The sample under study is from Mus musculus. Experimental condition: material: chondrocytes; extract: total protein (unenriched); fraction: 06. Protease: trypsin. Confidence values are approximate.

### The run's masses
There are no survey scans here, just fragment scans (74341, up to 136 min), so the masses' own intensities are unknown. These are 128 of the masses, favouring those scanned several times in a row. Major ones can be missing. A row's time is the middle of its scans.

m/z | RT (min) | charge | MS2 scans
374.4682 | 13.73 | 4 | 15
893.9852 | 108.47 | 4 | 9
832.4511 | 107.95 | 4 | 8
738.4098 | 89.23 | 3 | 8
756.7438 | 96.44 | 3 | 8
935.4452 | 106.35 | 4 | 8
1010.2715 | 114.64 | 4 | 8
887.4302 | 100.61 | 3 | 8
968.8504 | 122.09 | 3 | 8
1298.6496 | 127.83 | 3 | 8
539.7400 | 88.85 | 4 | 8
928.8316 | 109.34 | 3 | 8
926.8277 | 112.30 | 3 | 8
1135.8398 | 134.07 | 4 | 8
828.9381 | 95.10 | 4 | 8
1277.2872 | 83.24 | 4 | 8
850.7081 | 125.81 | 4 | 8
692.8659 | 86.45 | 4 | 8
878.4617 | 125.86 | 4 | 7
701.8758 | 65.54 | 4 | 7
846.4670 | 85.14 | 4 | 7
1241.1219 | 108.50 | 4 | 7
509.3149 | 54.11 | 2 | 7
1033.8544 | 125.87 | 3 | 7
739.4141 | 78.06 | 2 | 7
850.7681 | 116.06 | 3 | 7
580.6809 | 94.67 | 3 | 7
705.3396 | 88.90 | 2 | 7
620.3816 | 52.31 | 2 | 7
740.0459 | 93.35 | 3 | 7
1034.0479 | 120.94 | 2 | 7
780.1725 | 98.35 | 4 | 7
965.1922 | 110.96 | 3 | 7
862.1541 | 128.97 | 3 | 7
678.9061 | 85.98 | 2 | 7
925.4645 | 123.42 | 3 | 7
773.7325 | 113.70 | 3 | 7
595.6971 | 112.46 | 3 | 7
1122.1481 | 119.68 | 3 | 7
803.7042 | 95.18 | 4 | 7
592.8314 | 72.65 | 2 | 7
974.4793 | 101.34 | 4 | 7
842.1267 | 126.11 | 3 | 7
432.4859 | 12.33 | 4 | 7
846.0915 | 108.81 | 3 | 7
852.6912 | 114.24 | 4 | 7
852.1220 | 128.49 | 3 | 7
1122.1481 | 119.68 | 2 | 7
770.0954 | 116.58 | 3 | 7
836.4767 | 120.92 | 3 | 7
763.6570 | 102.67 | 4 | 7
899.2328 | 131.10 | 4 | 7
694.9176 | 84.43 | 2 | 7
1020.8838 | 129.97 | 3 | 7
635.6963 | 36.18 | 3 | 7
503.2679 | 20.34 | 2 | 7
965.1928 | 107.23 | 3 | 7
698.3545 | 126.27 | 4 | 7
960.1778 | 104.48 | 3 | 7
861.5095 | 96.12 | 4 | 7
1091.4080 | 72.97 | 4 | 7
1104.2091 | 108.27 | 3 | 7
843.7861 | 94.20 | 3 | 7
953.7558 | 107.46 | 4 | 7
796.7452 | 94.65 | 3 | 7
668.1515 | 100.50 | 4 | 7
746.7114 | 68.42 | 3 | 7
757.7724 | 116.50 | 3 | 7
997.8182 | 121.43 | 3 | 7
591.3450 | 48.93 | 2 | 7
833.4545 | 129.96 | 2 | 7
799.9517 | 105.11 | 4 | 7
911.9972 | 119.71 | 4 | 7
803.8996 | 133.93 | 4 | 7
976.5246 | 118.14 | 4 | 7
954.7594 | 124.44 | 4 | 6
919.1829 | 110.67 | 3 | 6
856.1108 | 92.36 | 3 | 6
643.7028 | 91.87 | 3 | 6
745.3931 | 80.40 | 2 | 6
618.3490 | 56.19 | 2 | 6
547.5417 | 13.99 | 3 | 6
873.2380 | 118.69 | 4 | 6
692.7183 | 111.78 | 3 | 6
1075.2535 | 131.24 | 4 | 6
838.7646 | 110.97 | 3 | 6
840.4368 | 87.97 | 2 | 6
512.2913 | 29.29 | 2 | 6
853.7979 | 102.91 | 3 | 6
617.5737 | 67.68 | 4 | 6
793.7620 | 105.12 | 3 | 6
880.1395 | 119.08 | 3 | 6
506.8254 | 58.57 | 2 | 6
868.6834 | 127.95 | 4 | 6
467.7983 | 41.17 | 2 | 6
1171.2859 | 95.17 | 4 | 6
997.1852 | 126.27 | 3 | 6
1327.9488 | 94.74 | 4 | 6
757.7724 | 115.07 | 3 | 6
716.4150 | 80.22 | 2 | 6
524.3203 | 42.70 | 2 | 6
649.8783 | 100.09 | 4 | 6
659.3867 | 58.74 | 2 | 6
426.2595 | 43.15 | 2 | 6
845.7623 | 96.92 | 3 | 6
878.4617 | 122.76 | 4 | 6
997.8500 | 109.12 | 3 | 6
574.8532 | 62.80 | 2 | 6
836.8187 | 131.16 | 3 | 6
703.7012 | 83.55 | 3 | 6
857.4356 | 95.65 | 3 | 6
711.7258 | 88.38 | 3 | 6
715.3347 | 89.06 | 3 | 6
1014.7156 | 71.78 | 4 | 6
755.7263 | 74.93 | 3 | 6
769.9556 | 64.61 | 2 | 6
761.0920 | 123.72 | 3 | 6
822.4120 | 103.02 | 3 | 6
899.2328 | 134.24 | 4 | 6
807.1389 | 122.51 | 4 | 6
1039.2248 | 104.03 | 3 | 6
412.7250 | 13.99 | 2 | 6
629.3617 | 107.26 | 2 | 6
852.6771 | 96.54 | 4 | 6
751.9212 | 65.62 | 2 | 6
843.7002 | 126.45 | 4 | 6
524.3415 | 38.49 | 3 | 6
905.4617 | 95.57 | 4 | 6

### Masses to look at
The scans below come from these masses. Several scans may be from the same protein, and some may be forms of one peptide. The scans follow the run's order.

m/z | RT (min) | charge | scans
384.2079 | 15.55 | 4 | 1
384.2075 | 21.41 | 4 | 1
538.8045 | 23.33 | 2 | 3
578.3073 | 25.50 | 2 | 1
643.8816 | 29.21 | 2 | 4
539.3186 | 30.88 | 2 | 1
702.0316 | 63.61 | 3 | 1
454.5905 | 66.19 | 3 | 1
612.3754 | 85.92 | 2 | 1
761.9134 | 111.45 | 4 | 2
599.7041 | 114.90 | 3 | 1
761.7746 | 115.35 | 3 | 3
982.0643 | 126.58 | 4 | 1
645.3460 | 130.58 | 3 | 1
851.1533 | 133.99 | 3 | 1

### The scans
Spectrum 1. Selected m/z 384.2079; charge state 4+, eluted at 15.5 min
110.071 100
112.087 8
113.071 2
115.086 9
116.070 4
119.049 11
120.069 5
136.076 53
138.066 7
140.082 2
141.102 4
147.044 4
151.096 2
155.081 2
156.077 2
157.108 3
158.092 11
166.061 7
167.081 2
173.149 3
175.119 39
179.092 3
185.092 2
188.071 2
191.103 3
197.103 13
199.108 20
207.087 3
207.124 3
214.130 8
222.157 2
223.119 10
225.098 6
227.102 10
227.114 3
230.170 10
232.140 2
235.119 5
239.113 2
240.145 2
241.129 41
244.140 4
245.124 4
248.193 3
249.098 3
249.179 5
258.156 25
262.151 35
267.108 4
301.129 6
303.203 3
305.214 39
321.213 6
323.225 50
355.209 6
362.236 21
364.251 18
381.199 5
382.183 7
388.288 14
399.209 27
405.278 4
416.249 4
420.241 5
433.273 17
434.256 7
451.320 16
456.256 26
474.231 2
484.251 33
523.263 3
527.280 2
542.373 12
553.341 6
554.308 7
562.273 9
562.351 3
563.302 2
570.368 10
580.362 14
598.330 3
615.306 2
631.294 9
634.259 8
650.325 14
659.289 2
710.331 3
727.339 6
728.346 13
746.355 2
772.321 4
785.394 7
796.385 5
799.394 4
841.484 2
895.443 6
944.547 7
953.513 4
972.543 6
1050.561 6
Candidates: {"(+304.21)-TRPEPSYHSR": "98%"}
Matched peaks: 175.119 = y1 | 262.151 = y2 | 399.209 = y3 | 562.273 = y4 | 746.355 = y6 | 972.543 = b6 | 157.108 = y1-H2O | 158.092 = y1-NH3 | 244.140 = y2-H2O | 245.124 = y2-NH3 | 381.199 = y3-H2O | 382.183 = y3-NH3 | 191.103 = y3-H2O 2+ | 631.294 = y5-H2O | 728.346 = y6-H2O | 434.256 = b5-H2O 2+ | 944.547 = a6 | 110.071 = H immonium | 112.087 = R-NH3 immonium | 136.076 = Y immonium | 305.214 = cleaved tag

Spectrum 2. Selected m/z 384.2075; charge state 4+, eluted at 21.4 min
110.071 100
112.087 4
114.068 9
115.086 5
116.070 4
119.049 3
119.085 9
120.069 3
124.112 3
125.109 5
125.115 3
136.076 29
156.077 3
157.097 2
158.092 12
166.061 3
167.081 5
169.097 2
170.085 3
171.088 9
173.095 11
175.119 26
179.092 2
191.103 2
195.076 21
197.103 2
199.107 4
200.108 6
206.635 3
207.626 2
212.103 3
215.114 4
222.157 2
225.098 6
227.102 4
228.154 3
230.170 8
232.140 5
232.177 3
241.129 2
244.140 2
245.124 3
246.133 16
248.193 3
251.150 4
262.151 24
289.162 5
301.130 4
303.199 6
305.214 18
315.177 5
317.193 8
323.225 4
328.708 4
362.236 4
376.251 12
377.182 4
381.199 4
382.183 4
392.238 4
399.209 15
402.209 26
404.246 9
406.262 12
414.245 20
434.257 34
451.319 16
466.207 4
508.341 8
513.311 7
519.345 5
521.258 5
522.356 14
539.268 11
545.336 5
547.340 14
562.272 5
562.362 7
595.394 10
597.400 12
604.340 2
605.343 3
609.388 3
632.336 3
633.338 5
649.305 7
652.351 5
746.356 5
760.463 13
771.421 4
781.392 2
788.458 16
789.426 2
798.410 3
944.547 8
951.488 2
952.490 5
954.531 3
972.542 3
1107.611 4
The same precursor as scan 1, but 6 min later. Recurring here: that scan's b6, y1, y2, y3, y4 and y6.
Candidates: {"(+304.21)-TRPEPSYHSR": "99%"}
Matched peaks: 175.119 = y1 | 262.151 = y2 | 399.209 = y3 | 200.108 = y3 2+ | 562.272 = y4 | 649.305 = y5 | 746.356 = y6 | 406.262 = b1 | 562.362 = b2 | 788.458 = b4 | 972.542 = b6 | 158.092 = y1-NH3 | 244.140 = y2-H2O | 245.124 = y2-NH3 | 381.199 = y3-H2O | 382.183 = y3-NH3 | 191.103 = y3-H2O 2+ | 545.336 = b2-NH3 | 434.257 = b5-H2O 2+ | 954.531 = b6-H2O | 760.463 = a4 | 944.547 = a6 | 197.103 = int. HS-CO | 199.107 = int. PE-CO | 225.098 = int. HS | 227.102 = int. PE | 301.130 = int. YH | 110.071 = H immonium | 112.087 = R-NH3 immonium | 136.076 = Y immonium | 305.214 = cleaved tag

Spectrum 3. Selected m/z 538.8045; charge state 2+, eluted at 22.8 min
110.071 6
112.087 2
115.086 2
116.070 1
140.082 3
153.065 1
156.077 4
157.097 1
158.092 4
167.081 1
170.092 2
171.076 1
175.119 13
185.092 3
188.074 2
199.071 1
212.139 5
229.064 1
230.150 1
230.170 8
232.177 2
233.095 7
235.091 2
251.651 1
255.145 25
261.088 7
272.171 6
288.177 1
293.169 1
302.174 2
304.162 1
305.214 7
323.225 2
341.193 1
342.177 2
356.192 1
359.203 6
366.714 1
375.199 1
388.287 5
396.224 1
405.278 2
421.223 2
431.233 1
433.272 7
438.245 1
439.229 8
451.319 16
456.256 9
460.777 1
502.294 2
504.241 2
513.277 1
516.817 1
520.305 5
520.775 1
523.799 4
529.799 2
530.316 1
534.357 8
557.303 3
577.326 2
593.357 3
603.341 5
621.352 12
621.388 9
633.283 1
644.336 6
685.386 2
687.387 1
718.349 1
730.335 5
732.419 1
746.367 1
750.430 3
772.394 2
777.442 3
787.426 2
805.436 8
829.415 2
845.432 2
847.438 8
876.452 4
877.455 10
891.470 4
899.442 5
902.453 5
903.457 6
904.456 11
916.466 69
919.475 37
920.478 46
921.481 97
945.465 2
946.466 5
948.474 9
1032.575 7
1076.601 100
Candidates: {"(+304.21)-QSTPSPR": "99%"}
Matched peaks: 175.119 = y1 | 272.171 = y2 | 359.203 = y3 | 456.256 = y4 | 557.303 = y5 | 644.336 = y6 | 433.272 = b1 | 520.305 = b2 | 621.352 = b3 | 805.436 = b5 | 158.092 = y1-NH3 | 255.145 = y2-NH3 | 341.193 = y3-H2O | 342.177 = y3-NH3 | 438.245 = y4-H2O | 439.229 = y4-NH3 | 502.294 = b2-H2O | 603.341 = b3-H2O | 787.426 = b5-H2O | 405.278 = a1 | 593.357 = a3 | 777.442 = a5 | 529.799 = precursor-H2O 2+ | 1076.601 = precursor | 112.087 = R-NH3 immonium | 305.214 = cleaved tag

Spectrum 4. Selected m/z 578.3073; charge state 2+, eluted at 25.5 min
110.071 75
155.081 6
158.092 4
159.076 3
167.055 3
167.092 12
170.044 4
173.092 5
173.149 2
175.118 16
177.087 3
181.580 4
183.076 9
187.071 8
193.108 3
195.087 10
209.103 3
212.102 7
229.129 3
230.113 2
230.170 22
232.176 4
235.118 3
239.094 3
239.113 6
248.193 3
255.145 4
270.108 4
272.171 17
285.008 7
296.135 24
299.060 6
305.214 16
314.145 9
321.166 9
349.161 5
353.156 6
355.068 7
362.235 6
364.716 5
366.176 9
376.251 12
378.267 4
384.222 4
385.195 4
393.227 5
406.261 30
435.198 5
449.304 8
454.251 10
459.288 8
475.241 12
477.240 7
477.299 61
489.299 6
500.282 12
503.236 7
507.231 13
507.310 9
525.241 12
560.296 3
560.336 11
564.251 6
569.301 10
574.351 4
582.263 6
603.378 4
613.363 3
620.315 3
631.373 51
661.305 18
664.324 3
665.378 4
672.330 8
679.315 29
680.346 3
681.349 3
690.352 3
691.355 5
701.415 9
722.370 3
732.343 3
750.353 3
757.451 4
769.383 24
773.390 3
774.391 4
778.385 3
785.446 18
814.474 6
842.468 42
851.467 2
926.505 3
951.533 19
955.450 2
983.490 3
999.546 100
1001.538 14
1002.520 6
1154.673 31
Candidates: {"(+304.21)-TAPGPGGHTG": "99%"}
Matched peaks: 177.087 = y2 | 314.145 = y3 | 525.241 = y6 | 582.263 = y7 | 679.315 = y8 | 750.353 = y9 | 406.261 = b1 | 477.299 = b2 | 574.351 = b3 | 631.373 = b4 | 785.446 = b6 | 842.468 = b7 | 159.076 = y2-H2O | 296.135 = y3-H2O | 353.156 = y4-H2O | 507.231 = y6-H2O | 564.251 = y7-H2O | 661.305 = y8-H2O | 732.343 = y9-H2O | 459.288 = b2-H2O | 613.363 = b4-H2O | 378.267 = a1 | 449.304 = a2 | 603.378 = a4 | 757.451 = a6 | 814.474 = a7 | 569.301 = precursor-H2O 2+ | 155.081 = int. PG | 167.092 = int. GH-CO | 195.087 = int. GH | 212.102 = int. GPG | 239.113 = int. HT | 349.161 = int. PGGH | 366.176 = int. PGPGG | 503.236 = int. PGPGGH | 110.071 = H immonium | 305.214 = cleaved tag

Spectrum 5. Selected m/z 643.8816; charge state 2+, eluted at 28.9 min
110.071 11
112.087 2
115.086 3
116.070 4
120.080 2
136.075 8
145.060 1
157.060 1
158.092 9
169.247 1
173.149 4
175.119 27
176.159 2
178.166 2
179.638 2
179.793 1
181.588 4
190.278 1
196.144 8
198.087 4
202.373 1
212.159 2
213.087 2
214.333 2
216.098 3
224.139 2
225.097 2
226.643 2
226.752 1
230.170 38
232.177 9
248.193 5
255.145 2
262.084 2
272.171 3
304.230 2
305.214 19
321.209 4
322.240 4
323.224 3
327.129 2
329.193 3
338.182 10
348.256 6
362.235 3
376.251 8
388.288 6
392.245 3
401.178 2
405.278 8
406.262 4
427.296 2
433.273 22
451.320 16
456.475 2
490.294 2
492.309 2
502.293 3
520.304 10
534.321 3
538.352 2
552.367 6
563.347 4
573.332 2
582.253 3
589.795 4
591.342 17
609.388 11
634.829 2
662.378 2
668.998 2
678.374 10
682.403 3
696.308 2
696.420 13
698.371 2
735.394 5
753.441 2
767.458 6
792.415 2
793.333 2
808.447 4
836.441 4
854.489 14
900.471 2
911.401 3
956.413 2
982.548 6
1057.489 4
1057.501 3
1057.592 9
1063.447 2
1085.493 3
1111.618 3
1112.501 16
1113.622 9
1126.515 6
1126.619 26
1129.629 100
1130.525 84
Candidates: {"(+304.21)-QSASGTK(+304.21)": "99%"}
Matched peaks: 451.320 = y1 | 552.367 = y2 | 609.388 = y3 | 696.420 = y4 | 767.458 = y5 | 854.489 = y6 | 433.273 = b1 | 520.304 = b2 | 591.342 = b3 | 678.374 = b4 | 735.394 = b5 | 836.441 = b6 | 502.293 = b2-H2O | 573.332 = b3-H2O | 405.278 = a1 | 492.309 = a2 | 563.347 = a3 | 808.447 = a6 | 198.087 = int. ASG-H2O | 216.098 = int. ASG | 305.214 = cleaved tag

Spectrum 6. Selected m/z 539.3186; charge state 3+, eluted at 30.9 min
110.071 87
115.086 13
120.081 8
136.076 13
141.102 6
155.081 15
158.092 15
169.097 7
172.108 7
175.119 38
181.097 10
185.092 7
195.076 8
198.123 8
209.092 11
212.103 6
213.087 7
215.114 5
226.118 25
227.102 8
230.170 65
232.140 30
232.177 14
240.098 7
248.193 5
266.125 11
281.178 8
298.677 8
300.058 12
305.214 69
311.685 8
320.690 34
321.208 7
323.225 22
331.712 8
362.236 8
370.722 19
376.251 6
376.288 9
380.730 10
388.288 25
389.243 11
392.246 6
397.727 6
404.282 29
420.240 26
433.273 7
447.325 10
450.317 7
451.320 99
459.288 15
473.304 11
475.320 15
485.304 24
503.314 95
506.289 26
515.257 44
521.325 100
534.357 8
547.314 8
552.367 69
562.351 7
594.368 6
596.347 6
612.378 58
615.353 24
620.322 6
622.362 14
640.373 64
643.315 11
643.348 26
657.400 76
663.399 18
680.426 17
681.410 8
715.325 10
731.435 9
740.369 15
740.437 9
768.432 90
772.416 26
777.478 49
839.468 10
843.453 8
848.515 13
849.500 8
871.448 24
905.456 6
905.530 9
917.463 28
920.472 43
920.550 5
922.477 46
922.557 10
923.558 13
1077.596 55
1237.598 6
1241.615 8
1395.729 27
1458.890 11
Candidates: {"(+304.21)-PTHQAPQTK(+304.21)": "99%"}
Matched peaks: 451.320 = y1 | 552.367 = y2 | 680.426 = y3 | 777.478 = y4 | 389.243 = y4 2+ | 848.515 = y5 | 503.314 = b2 | 640.373 = b3 | 320.690 = b3 2+ | 768.432 = b4 | 839.468 = b5 | 420.240 = b5 2+ | 534.357 = y2-H2O | 663.399 = y3-NH3 | 331.712 = y3-H2O 2+ | 380.730 = y4-NH3 2+ | 485.304 = b2-H2O | 622.362 = b3-H2O | 311.685 = b3-H2O 2+ | 475.320 = a2 | 612.378 = a3 | 740.437 = a4 | 110.071 = H immonium | 305.214 = cleaved tag

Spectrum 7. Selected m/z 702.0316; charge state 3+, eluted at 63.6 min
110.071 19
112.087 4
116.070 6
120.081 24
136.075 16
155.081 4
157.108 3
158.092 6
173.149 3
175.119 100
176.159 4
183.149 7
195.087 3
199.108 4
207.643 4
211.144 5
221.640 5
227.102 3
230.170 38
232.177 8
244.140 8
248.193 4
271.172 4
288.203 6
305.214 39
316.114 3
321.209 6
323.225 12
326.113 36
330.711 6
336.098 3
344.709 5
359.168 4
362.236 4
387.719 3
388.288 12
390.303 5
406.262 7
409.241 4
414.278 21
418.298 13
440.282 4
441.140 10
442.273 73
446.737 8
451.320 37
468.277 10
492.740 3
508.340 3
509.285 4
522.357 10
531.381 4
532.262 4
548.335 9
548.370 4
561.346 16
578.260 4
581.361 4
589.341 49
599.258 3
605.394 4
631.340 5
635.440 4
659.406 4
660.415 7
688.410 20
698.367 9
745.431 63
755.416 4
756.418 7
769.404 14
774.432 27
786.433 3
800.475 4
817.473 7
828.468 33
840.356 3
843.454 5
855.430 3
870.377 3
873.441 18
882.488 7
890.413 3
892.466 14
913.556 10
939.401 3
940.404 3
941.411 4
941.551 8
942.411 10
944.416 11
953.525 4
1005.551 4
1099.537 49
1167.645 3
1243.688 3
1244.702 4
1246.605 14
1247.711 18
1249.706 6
Candidates: {"(+304.21)-HFVGM(+15.99)LPEK(+304.21)DC(+47.98)R": "90%"}
Matched peaks: 175.119 = y1 | 326.113 = y2 | 441.140 = y3 | 873.441 = y4 | 1099.537 = y6 | 442.273 = b1 | 221.640 = b1 2+ | 589.341 = b2 | 688.410 = b3 | 344.709 = b3 2+ | 745.431 = b4 | 892.466 = b5 | 446.737 = b5 2+ | 1005.551 = b6 | 157.108 = y1-H2O | 158.092 = y1-NH3 | 855.430 = y4-H2O | 492.740 = y5-H2O 2+ | 828.468 = b5-CH4SO | 941.551 = b6-CH4SO | 1167.645 = b8-CH4SO | 414.278 = a1 | 561.346 = a2 | 660.415 = a3 | 183.149 = int. LP-CO | 199.108 = int. PE-CO | 211.144 = int. LP | 227.102 = int. PE | 548.335 = int. K(+304.21)D | 659.406 = int. PEK(+304.21) | 774.432 = int. PEK(+304.21)D | 110.071 = H immonium | 112.087 = R-NH3 immonium | 120.081 = F immonium | 305.214 = cleaved tag

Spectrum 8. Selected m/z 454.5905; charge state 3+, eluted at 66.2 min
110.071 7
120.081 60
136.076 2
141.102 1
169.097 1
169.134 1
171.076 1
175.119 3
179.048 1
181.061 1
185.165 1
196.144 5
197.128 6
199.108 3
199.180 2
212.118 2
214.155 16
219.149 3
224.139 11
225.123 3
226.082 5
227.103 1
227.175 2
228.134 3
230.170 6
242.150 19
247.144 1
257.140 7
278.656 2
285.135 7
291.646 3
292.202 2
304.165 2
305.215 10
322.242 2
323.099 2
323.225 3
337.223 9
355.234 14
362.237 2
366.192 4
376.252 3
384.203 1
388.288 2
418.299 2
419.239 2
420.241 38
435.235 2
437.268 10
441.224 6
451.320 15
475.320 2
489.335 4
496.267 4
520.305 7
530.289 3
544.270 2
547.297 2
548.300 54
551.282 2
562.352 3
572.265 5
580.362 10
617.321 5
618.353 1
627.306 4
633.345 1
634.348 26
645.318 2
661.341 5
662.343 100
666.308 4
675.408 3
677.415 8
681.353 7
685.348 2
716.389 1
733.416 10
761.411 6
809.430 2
Candidates: {"HFVGMLPEK(+304.21)": "95%"}
Matched peaks: 451.320 = y1 | 580.362 = y2 | 677.415 = y3 | 285.135 = b2 | 384.203 = b3 | 441.224 = b4 | 572.265 = b5 | 685.348 = b6 | 562.352 = y2-H2O | 366.192 = b3-H2O | 257.140 = a2 | 544.270 = a5 | 304.165 = int. FVG | 110.071 = H immonium | 120.081 = F immonium | 305.215 = cleaved tag

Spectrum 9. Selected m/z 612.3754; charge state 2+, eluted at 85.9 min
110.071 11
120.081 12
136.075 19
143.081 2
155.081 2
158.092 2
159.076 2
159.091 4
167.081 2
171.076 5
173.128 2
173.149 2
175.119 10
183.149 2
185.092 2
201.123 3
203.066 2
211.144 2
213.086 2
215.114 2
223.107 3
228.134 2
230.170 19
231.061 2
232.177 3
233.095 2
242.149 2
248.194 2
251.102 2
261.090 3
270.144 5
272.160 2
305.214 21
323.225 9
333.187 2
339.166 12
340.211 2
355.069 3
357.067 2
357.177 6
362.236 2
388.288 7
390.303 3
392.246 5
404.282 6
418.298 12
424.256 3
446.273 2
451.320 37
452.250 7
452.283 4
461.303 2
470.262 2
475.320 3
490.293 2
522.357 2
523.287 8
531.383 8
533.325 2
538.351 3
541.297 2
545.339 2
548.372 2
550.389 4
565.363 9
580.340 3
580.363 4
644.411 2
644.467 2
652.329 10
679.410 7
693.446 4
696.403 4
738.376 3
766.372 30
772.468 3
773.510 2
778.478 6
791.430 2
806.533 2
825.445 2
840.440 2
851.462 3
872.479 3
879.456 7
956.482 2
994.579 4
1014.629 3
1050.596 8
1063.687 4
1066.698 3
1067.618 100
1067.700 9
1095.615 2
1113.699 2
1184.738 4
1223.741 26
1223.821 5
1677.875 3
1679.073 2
Candidates: {"(+304.21)-FQVVLTGR": "90%"}
Matched peaks: 175.119 = y1 | 333.187 = y3 | 446.273 = y4 | 545.339 = y5 | 644.411 = y6 | 772.468 = y7 | 452.283 = b1 | 580.340 = b2 | 679.410 = b3 | 778.478 = b4 | 158.092 = y1-NH3 | 215.114 = y2-NH3 | 1223.741 = precursor | 120.081 = F immonium | 305.214 = cleaved tag

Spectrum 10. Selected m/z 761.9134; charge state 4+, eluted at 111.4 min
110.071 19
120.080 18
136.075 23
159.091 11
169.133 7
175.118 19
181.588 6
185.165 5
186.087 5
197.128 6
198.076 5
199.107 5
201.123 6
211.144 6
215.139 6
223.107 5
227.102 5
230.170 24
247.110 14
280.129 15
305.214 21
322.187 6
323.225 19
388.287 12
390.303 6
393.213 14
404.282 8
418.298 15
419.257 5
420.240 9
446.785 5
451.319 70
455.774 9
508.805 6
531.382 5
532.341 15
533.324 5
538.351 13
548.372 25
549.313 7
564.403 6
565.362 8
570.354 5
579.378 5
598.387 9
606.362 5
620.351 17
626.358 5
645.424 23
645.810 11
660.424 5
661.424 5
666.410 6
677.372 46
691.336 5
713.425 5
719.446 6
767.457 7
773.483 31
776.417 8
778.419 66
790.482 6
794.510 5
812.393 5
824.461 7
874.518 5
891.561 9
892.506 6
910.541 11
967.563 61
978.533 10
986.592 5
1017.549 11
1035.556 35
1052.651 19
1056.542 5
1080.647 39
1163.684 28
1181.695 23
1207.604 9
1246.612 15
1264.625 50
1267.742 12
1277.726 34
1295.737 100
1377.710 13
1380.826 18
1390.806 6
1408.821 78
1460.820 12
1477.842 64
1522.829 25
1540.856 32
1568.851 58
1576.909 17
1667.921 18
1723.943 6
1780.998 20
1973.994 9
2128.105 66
Candidates: {"(+304.21)-NLLQHGITNLC(+57.02)VIGGDGSLTGANIFR": "99%"}
Matched peaks: 175.118 = y1 | 322.187 = y2 | 549.313 = y4 | 620.351 = y5 | 677.372 = y6 | 778.419 = y7 | 978.533 = y9 | 1035.556 = y10 | 1207.604 = y12 | 1264.625 = y13 | 1377.710 = y14 | 419.257 = b1 | 532.341 = b2 | 645.424 = b3 | 773.483 = b4 | 910.541 = b5 | 455.774 = b5 2+ | 967.563 = b6 | 1080.647 = b7 | 1181.695 = b8 | 1295.737 = b9 | 1408.821 = b10 | 1568.851 = b11 | 1667.921 = b12 | 1780.998 = b13 | 1017.549 = y10-H2O | 1246.612 = y13-H2O | 1163.684 = b8-H2O | 1277.726 = b9-H2O | 1390.806 = b10-H2O | 776.417 = b11-NH3 2+ | 1052.651 = a7 | 1267.742 = a9 | 1380.826 = a10 | 1540.856 = a11 | 186.087 = int. AN | 197.128 = int. IT-H2O | 201.123 = int. SL | 215.139 = int. IT | 110.071 = H immonium | 120.080 = F immonium | 305.214 = cleaved tag

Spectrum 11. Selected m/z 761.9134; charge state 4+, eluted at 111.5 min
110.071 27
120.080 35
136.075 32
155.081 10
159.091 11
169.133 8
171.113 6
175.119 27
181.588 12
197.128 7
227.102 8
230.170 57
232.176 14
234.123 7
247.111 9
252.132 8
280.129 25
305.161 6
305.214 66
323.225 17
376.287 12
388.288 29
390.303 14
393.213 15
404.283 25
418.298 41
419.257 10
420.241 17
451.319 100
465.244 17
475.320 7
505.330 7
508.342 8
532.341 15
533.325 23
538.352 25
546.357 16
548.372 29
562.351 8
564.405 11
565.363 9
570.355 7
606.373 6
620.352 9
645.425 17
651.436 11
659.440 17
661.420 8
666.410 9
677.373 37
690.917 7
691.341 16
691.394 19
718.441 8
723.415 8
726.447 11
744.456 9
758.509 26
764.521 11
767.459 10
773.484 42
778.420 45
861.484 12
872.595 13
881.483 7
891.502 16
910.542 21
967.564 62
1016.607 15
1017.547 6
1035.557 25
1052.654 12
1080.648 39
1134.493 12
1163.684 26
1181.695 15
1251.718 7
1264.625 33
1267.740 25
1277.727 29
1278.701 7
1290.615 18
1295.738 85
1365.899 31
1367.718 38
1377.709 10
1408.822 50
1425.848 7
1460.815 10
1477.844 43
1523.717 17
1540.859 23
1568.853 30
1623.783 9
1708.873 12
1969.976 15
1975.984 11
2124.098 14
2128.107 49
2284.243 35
Same precursor as scan 10 and at about the same time. The peaks in common include scan 10's b11, y1, y5, y6, y7, y10, y13 and y14.
Candidates: {"(+304.21)-NLLQHGITNLC(+57.02)VIGGDGSLTGANIFR": "99%"}
Matched peaks: 175.119 = y1 | 620.352 = y5 | 677.373 = y6 | 778.420 = y7 | 891.502 = y8 | 1035.557 = y10 | 1264.625 = y13 | 1377.709 = y14 | 419.257 = b1 | 532.341 = b2 | 645.425 = b3 | 773.484 = b4 | 910.542 = b5 | 967.564 = b6 | 1080.648 = b7 | 1181.695 = b8 | 1295.738 = b9 | 1408.822 = b10 | 1568.853 = b11 | 305.161 = y2-NH3 | 1017.547 = y10-H2O | 1163.684 = b8-H2O | 1277.727 = b9-H2O | 1278.701 = b9-NH3 | 1052.654 = a7 | 1267.740 = a9 | 1540.859 = a11 | 110.071 = H immonium | 120.080 = F immonium | 305.214 = cleaved tag

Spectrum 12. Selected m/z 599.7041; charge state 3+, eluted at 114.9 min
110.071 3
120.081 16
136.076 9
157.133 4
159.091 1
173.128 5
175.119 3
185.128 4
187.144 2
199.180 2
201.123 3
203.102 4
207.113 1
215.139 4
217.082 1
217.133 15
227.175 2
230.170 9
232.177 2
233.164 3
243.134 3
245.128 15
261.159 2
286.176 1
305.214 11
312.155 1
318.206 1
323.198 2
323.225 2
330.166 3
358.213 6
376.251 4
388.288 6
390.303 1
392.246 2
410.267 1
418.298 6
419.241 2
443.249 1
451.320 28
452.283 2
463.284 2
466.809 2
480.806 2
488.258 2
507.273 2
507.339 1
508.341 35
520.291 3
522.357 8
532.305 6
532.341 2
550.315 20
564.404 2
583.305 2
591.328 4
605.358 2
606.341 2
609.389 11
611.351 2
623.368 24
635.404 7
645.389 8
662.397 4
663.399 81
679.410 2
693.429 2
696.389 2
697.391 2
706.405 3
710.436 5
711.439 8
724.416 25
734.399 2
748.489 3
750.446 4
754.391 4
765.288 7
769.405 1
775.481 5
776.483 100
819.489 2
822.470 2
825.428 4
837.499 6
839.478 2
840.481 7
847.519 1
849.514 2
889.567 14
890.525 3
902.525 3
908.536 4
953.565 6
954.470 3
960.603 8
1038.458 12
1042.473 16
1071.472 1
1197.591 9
Candidates: {"(+304.21)-ASSIIIALTDGK(+304.21)": "99%"}
Matched peaks: 451.320 = y1 | 508.341 = y2 | 623.368 = y3 | 724.416 = y4 | 837.499 = y5 | 908.536 = y6 | 376.251 = b1 | 463.284 = b2 | 550.315 = b3 | 663.399 = b4 | 776.483 = b5 | 889.567 = b6 | 960.603 = b7 | 605.358 = y3-H2O | 606.341 = y3-NH3 | 706.405 = y4-H2O | 819.489 = y5-H2O | 890.525 = y6-H2O | 532.305 = b3-H2O | 645.389 = b4-H2O | 635.404 = a4 | 748.489 = a5 | 157.133 = int. IA-CO | 173.128 = int. SI-CO | 185.128 = int. IA | 187.144 = int. LT-CO | 199.180 = int. II-CO | 201.123 = int. SI | 215.139 = int. LT | 217.082 = int. TD | 227.175 = int. II | 286.176 = int. ALT | 312.155 = int. LTD-H2O | 330.166 = int. LTD | 305.214 = cleaved tag

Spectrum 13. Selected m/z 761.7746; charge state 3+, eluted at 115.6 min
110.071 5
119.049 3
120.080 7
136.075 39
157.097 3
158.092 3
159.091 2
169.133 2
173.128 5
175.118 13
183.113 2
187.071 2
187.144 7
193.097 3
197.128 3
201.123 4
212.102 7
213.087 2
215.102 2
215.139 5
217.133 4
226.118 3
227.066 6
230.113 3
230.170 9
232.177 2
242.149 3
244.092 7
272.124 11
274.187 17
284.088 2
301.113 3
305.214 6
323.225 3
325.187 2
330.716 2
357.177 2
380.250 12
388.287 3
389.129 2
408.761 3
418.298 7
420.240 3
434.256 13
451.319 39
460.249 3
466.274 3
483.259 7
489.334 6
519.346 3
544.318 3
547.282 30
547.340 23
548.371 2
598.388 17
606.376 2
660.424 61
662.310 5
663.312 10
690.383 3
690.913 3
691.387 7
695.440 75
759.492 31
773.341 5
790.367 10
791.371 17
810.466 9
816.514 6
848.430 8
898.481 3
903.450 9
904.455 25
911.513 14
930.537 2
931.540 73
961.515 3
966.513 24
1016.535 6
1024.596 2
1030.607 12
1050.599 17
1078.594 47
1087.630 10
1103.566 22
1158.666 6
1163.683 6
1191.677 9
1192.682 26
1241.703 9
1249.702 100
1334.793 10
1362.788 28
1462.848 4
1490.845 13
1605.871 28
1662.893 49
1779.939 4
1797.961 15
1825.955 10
Candidates: {"(+304.21)-EILVGDVGATITDPFK(+304.21)": "99%"}
Matched peaks: 451.319 = y1 | 598.388 = y2 | 695.440 = y3 | 810.466 = y4 | 911.513 = y5 | 1024.596 = y6 | 434.256 = b1 | 547.340 = b2 | 660.424 = b3 | 759.492 = b4 | 816.514 = b5 | 931.540 = b6 | 1030.607 = b7 | 1087.630 = b8 | 1158.666 = b9 | 1605.871 = y13-H2O | 1241.703 = b10-H2O | 519.346 = a2 | 212.102 = int. GAT-H2O | 230.113 = int. GAT | 272.124 = int. VGD | 120.080 = F immonium | 305.214 = cleaved tag
Probably co-isolated: (+304.21)-RNDFQLIGIQDGYLSLLQDSGEVR (4+, m/z 760.91): 175.118 = y1 | 274.187 = y2 | 460.249 = y4 | 547.282 = y5 | 662.310 = y6 | 690.383 = b3 | 790.367 = y7 | 903.450 = y8 | 1016.535 = y9 | 1078.594 = b6 | 1103.566 = y10 | 1191.677 = b7

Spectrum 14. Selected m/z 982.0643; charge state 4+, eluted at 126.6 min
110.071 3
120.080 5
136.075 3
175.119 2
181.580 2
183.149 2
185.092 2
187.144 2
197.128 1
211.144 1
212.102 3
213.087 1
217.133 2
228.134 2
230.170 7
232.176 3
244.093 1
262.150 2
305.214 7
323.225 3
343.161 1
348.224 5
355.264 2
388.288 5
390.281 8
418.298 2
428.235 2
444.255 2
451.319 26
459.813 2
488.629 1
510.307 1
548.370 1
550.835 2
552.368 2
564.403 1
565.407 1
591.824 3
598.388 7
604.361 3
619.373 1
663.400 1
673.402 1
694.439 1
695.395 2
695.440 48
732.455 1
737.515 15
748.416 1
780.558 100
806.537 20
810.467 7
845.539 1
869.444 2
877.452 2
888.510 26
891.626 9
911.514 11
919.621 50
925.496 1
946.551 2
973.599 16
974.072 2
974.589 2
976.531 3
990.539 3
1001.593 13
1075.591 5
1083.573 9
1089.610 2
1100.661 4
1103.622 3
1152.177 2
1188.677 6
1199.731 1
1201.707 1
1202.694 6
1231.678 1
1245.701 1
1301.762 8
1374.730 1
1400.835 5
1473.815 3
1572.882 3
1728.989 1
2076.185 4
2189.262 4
Relative to scan 13, the neutral mass is about 1641.93 Da heavier. The peaks in common include scan 13's y1, y2, y3, y4 and y5. Shifted by that mass: scan 13's b1 to 2076.185 (b10 here), b2 to 2189.262 (b11 here).
Candidates: {"(+304.21)-K(+304.21)C(+47.98)IVVEEGK(+304.21)EILVGDVGATITDPFK(+304.21)": "90%"}
Matched peaks: 451.319 = y1 | 598.388 = y2 | 695.440 = y3 | 348.224 = y3 2+ | 810.467 = y4 | 911.514 = y5 | 737.515 = b1 | 888.510 = b2 | 1001.593 = b3 | 1100.661 = b4 | 550.835 = b4 2+ | 1199.731 = b5 | 974.072 = b9 2+ | 2076.185 = b10 | 2189.262 = b11 | 973.599 = a3 | 228.134 = int. VGA | 343.161 = int. DVGA | 619.373 = int. EGK(+304.21) | 732.455 = int. GK(+304.21)EI | 748.416 = int. EEGK(+304.21) | 120.080 = F immonium | 305.214 = cleaved tag

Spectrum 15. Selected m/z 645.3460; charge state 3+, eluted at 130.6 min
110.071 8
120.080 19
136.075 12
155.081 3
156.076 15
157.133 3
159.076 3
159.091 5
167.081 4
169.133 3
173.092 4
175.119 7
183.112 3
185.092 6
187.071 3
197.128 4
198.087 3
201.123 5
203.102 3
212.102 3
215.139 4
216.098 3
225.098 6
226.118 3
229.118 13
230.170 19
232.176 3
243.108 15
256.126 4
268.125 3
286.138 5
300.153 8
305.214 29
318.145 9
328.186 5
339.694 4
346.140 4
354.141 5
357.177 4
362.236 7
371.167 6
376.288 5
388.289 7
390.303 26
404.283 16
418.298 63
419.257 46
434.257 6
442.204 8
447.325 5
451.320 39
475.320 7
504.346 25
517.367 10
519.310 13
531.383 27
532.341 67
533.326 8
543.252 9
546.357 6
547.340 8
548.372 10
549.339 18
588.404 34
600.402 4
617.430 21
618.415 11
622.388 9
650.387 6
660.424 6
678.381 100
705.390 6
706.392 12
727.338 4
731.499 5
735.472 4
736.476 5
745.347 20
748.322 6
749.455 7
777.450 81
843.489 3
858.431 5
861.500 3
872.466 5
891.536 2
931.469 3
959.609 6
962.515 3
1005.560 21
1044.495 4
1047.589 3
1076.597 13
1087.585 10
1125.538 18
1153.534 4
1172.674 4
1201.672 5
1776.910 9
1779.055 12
Candidates: {"(+304.21)-IMEVIDAITTTAQSH": "99%"}
Matched peaks: 156.076 = y1 | 243.108 = y2 | 371.167 = y3 | 442.204 = y4 | 543.252 = y5 | 745.347 = y7 | 858.431 = y8 | 1044.495 = y10 | 418.298 = b1 | 549.339 = b2 | 678.381 = b3 | 777.450 = b4 | 1005.560 = b6 | 1076.597 = b7 | 225.098 = y2-H2O | 354.141 = y3-NH3 | 727.338 = y7-H2O | 390.303 = a1 | 650.387 = a3 | 749.455 = a4 | 300.153 = int. IDA | 328.186 = int. VID | 110.071 = H immonium | 305.214 = cleaved tag

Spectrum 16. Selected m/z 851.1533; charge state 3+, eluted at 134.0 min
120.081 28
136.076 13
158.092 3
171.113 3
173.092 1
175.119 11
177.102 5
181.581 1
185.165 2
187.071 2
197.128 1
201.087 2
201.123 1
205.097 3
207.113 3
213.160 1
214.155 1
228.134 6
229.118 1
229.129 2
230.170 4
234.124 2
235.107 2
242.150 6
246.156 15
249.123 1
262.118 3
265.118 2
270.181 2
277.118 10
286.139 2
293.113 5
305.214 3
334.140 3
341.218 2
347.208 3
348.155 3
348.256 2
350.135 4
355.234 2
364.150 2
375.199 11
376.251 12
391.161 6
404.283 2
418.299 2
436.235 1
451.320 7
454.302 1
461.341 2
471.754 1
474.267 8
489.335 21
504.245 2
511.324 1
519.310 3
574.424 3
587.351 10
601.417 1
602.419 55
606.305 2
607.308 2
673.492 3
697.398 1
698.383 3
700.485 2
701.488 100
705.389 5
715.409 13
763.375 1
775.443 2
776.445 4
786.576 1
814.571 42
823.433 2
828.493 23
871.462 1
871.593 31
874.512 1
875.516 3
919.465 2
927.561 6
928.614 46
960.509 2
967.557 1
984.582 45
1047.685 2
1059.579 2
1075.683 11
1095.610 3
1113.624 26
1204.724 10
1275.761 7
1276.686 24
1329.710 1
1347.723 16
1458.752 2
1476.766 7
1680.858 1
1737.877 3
Candidates: {"(+304.21)-ALLVIGGFEAYEGVLQLVEAR": "99%"}
Matched peaks: 175.119 = y1 | 246.156 = y2 | 375.199 = y3 | 474.267 = y4 | 587.351 = y5 | 715.409 = y6 | 828.493 = y7 | 927.561 = y8 | 984.582 = y9 | 1113.624 = y10 | 1276.686 = y11 | 1347.723 = y12 | 1476.766 = y13 | 1680.858 = y15 | 1737.877 = y16 | 376.251 = b1 | 489.335 = b2 | 602.419 = b3 | 701.488 = b4 | 814.571 = b5 | 871.593 = b6 | 928.614 = b7 | 1075.683 = b8 | 1204.724 = b9 | 1275.761 = b10 | 158.092 = y1-NH3 | 229.129 = y2-NH3 | 697.398 = y6-H2O | 698.383 = y6-NH3 | 967.557 = y9-NH3 | 1095.610 = y10-H2O | 1329.710 = y12-H2O | 1458.752 = y13-H2O | 348.256 = a1 | 461.341 = a2 | 574.424 = a3 | 673.492 = a4 | 786.576 = a5 | 1047.685 = a8 | 171.113 = int. IG | 173.092 = int. EA-CO | 177.102 = int. GF-CO | 185.165 = int. LV-CO | 187.071 = int. EG | 201.087 = int. EA | 201.123 = int. VE-CO | 205.097 = int. GF | 207.113 = int. AY-CO | 213.160 = int. LV | 214.155 = int. LQ-CO | 228.134 = int. IGG | 229.118 = int. VE | 235.107 = int. AY | 242.150 = int. LQ | 249.123 = int. FE-CO | 262.118 = int. GGF | 265.118 = int. YE-CO | 270.181 = int. VIG | 277.118 = int. FE | 286.139 = int. EGV | 293.113 = int. YE | 334.140 = int. GFE | 341.218 = int. VLQ | 348.155 = int. FEA | 350.135 = int. YEG | 355.234 = int. LQL | 364.150 = int. EAY | 391.161 = int. GGFE | 454.302 = int. VLQL | 120.081 = F immonium | 136.076 = Y immonium | 305.214 = cleaved tag

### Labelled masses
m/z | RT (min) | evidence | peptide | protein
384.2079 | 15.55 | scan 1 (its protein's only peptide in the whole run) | (+304.21)-TRPEPSYHSR | Samd4b (rests on one peptide)
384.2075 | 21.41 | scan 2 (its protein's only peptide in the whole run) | (+304.21)-TRPEPSYHSR | Samd4b (rests on one peptide)
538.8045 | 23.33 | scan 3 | (+304.21)-QSTPSPR | Pakap (or a close relative)
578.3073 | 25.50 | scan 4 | (+304.21)-TAPGPGGHTG | Pakap (or a close relative)
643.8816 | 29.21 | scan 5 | (+304.21)-QSASGTK(+304.21) | Pfkl (or a close relative)
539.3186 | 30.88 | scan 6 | (+304.21)-PTHQAPQTK(+304.21) | Antxr2
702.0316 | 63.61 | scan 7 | (+304.21)-HFVGM(+15.99)LPEK(+304.21)DC(+47.98)R | Dstn
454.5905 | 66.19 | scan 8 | HFVGMLPEK(+304.21) | Dstn
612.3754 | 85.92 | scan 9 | (+304.21)-FQVVLTGR | Antxr2
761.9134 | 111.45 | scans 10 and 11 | (+304.21)-NLLQHGITNLC(+57.02)VIGGDGSLTGANIFR | Pfkl
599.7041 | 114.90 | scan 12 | (+304.21)-ASSIIIALTDGK(+304.21) | Antxr2
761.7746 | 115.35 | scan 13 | (+304.21)-EILVGDVGATITDPFK(+304.21) | Dstn
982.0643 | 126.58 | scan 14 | (+304.21)-K(+304.21)C(+47.98)IVVEEGK(+304.21)EILVGDVGATITDPFK(+304.21) | Dstn
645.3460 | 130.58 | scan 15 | (+304.21)-IMEVIDAITTTAQSH | Pfkl
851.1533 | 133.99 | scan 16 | (+304.21)-ALLVIGGFEAYEGVLQLVEAR | Pfkl

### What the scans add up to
- Scans 3 and 4: 2 peptides of Isoform 3 of PALM2-AKAP2 fusion protein (Pakap, O54931-3). These scans cover residues 764-770 and 786-795 of its 795 residues. Each could also come from a close relative.
- Scans 5, 10, 11, 15 and 16: 4 peptides of ATP-dependent 6-phosphofructokinase, liver type (Pfkl, P12382). These scans cover residues 104-129, 185-199, 491-511 and 557-563 of its 780 residues. 1 of the peptides could also come from a close relative.
- Scans 6, 9 and 12: 3 peptides of Anthrax toxin receptor 2 (Antxr2, Q6DFX2). These scans cover residues 139-150, 235-242 and 434-442 of its 487 residues.
- Scans 7, 8, 13 and 14: 4 peptides of Destrin (Dstn, Q9R0P5). These scans cover residues 45-81 of its 165 residues.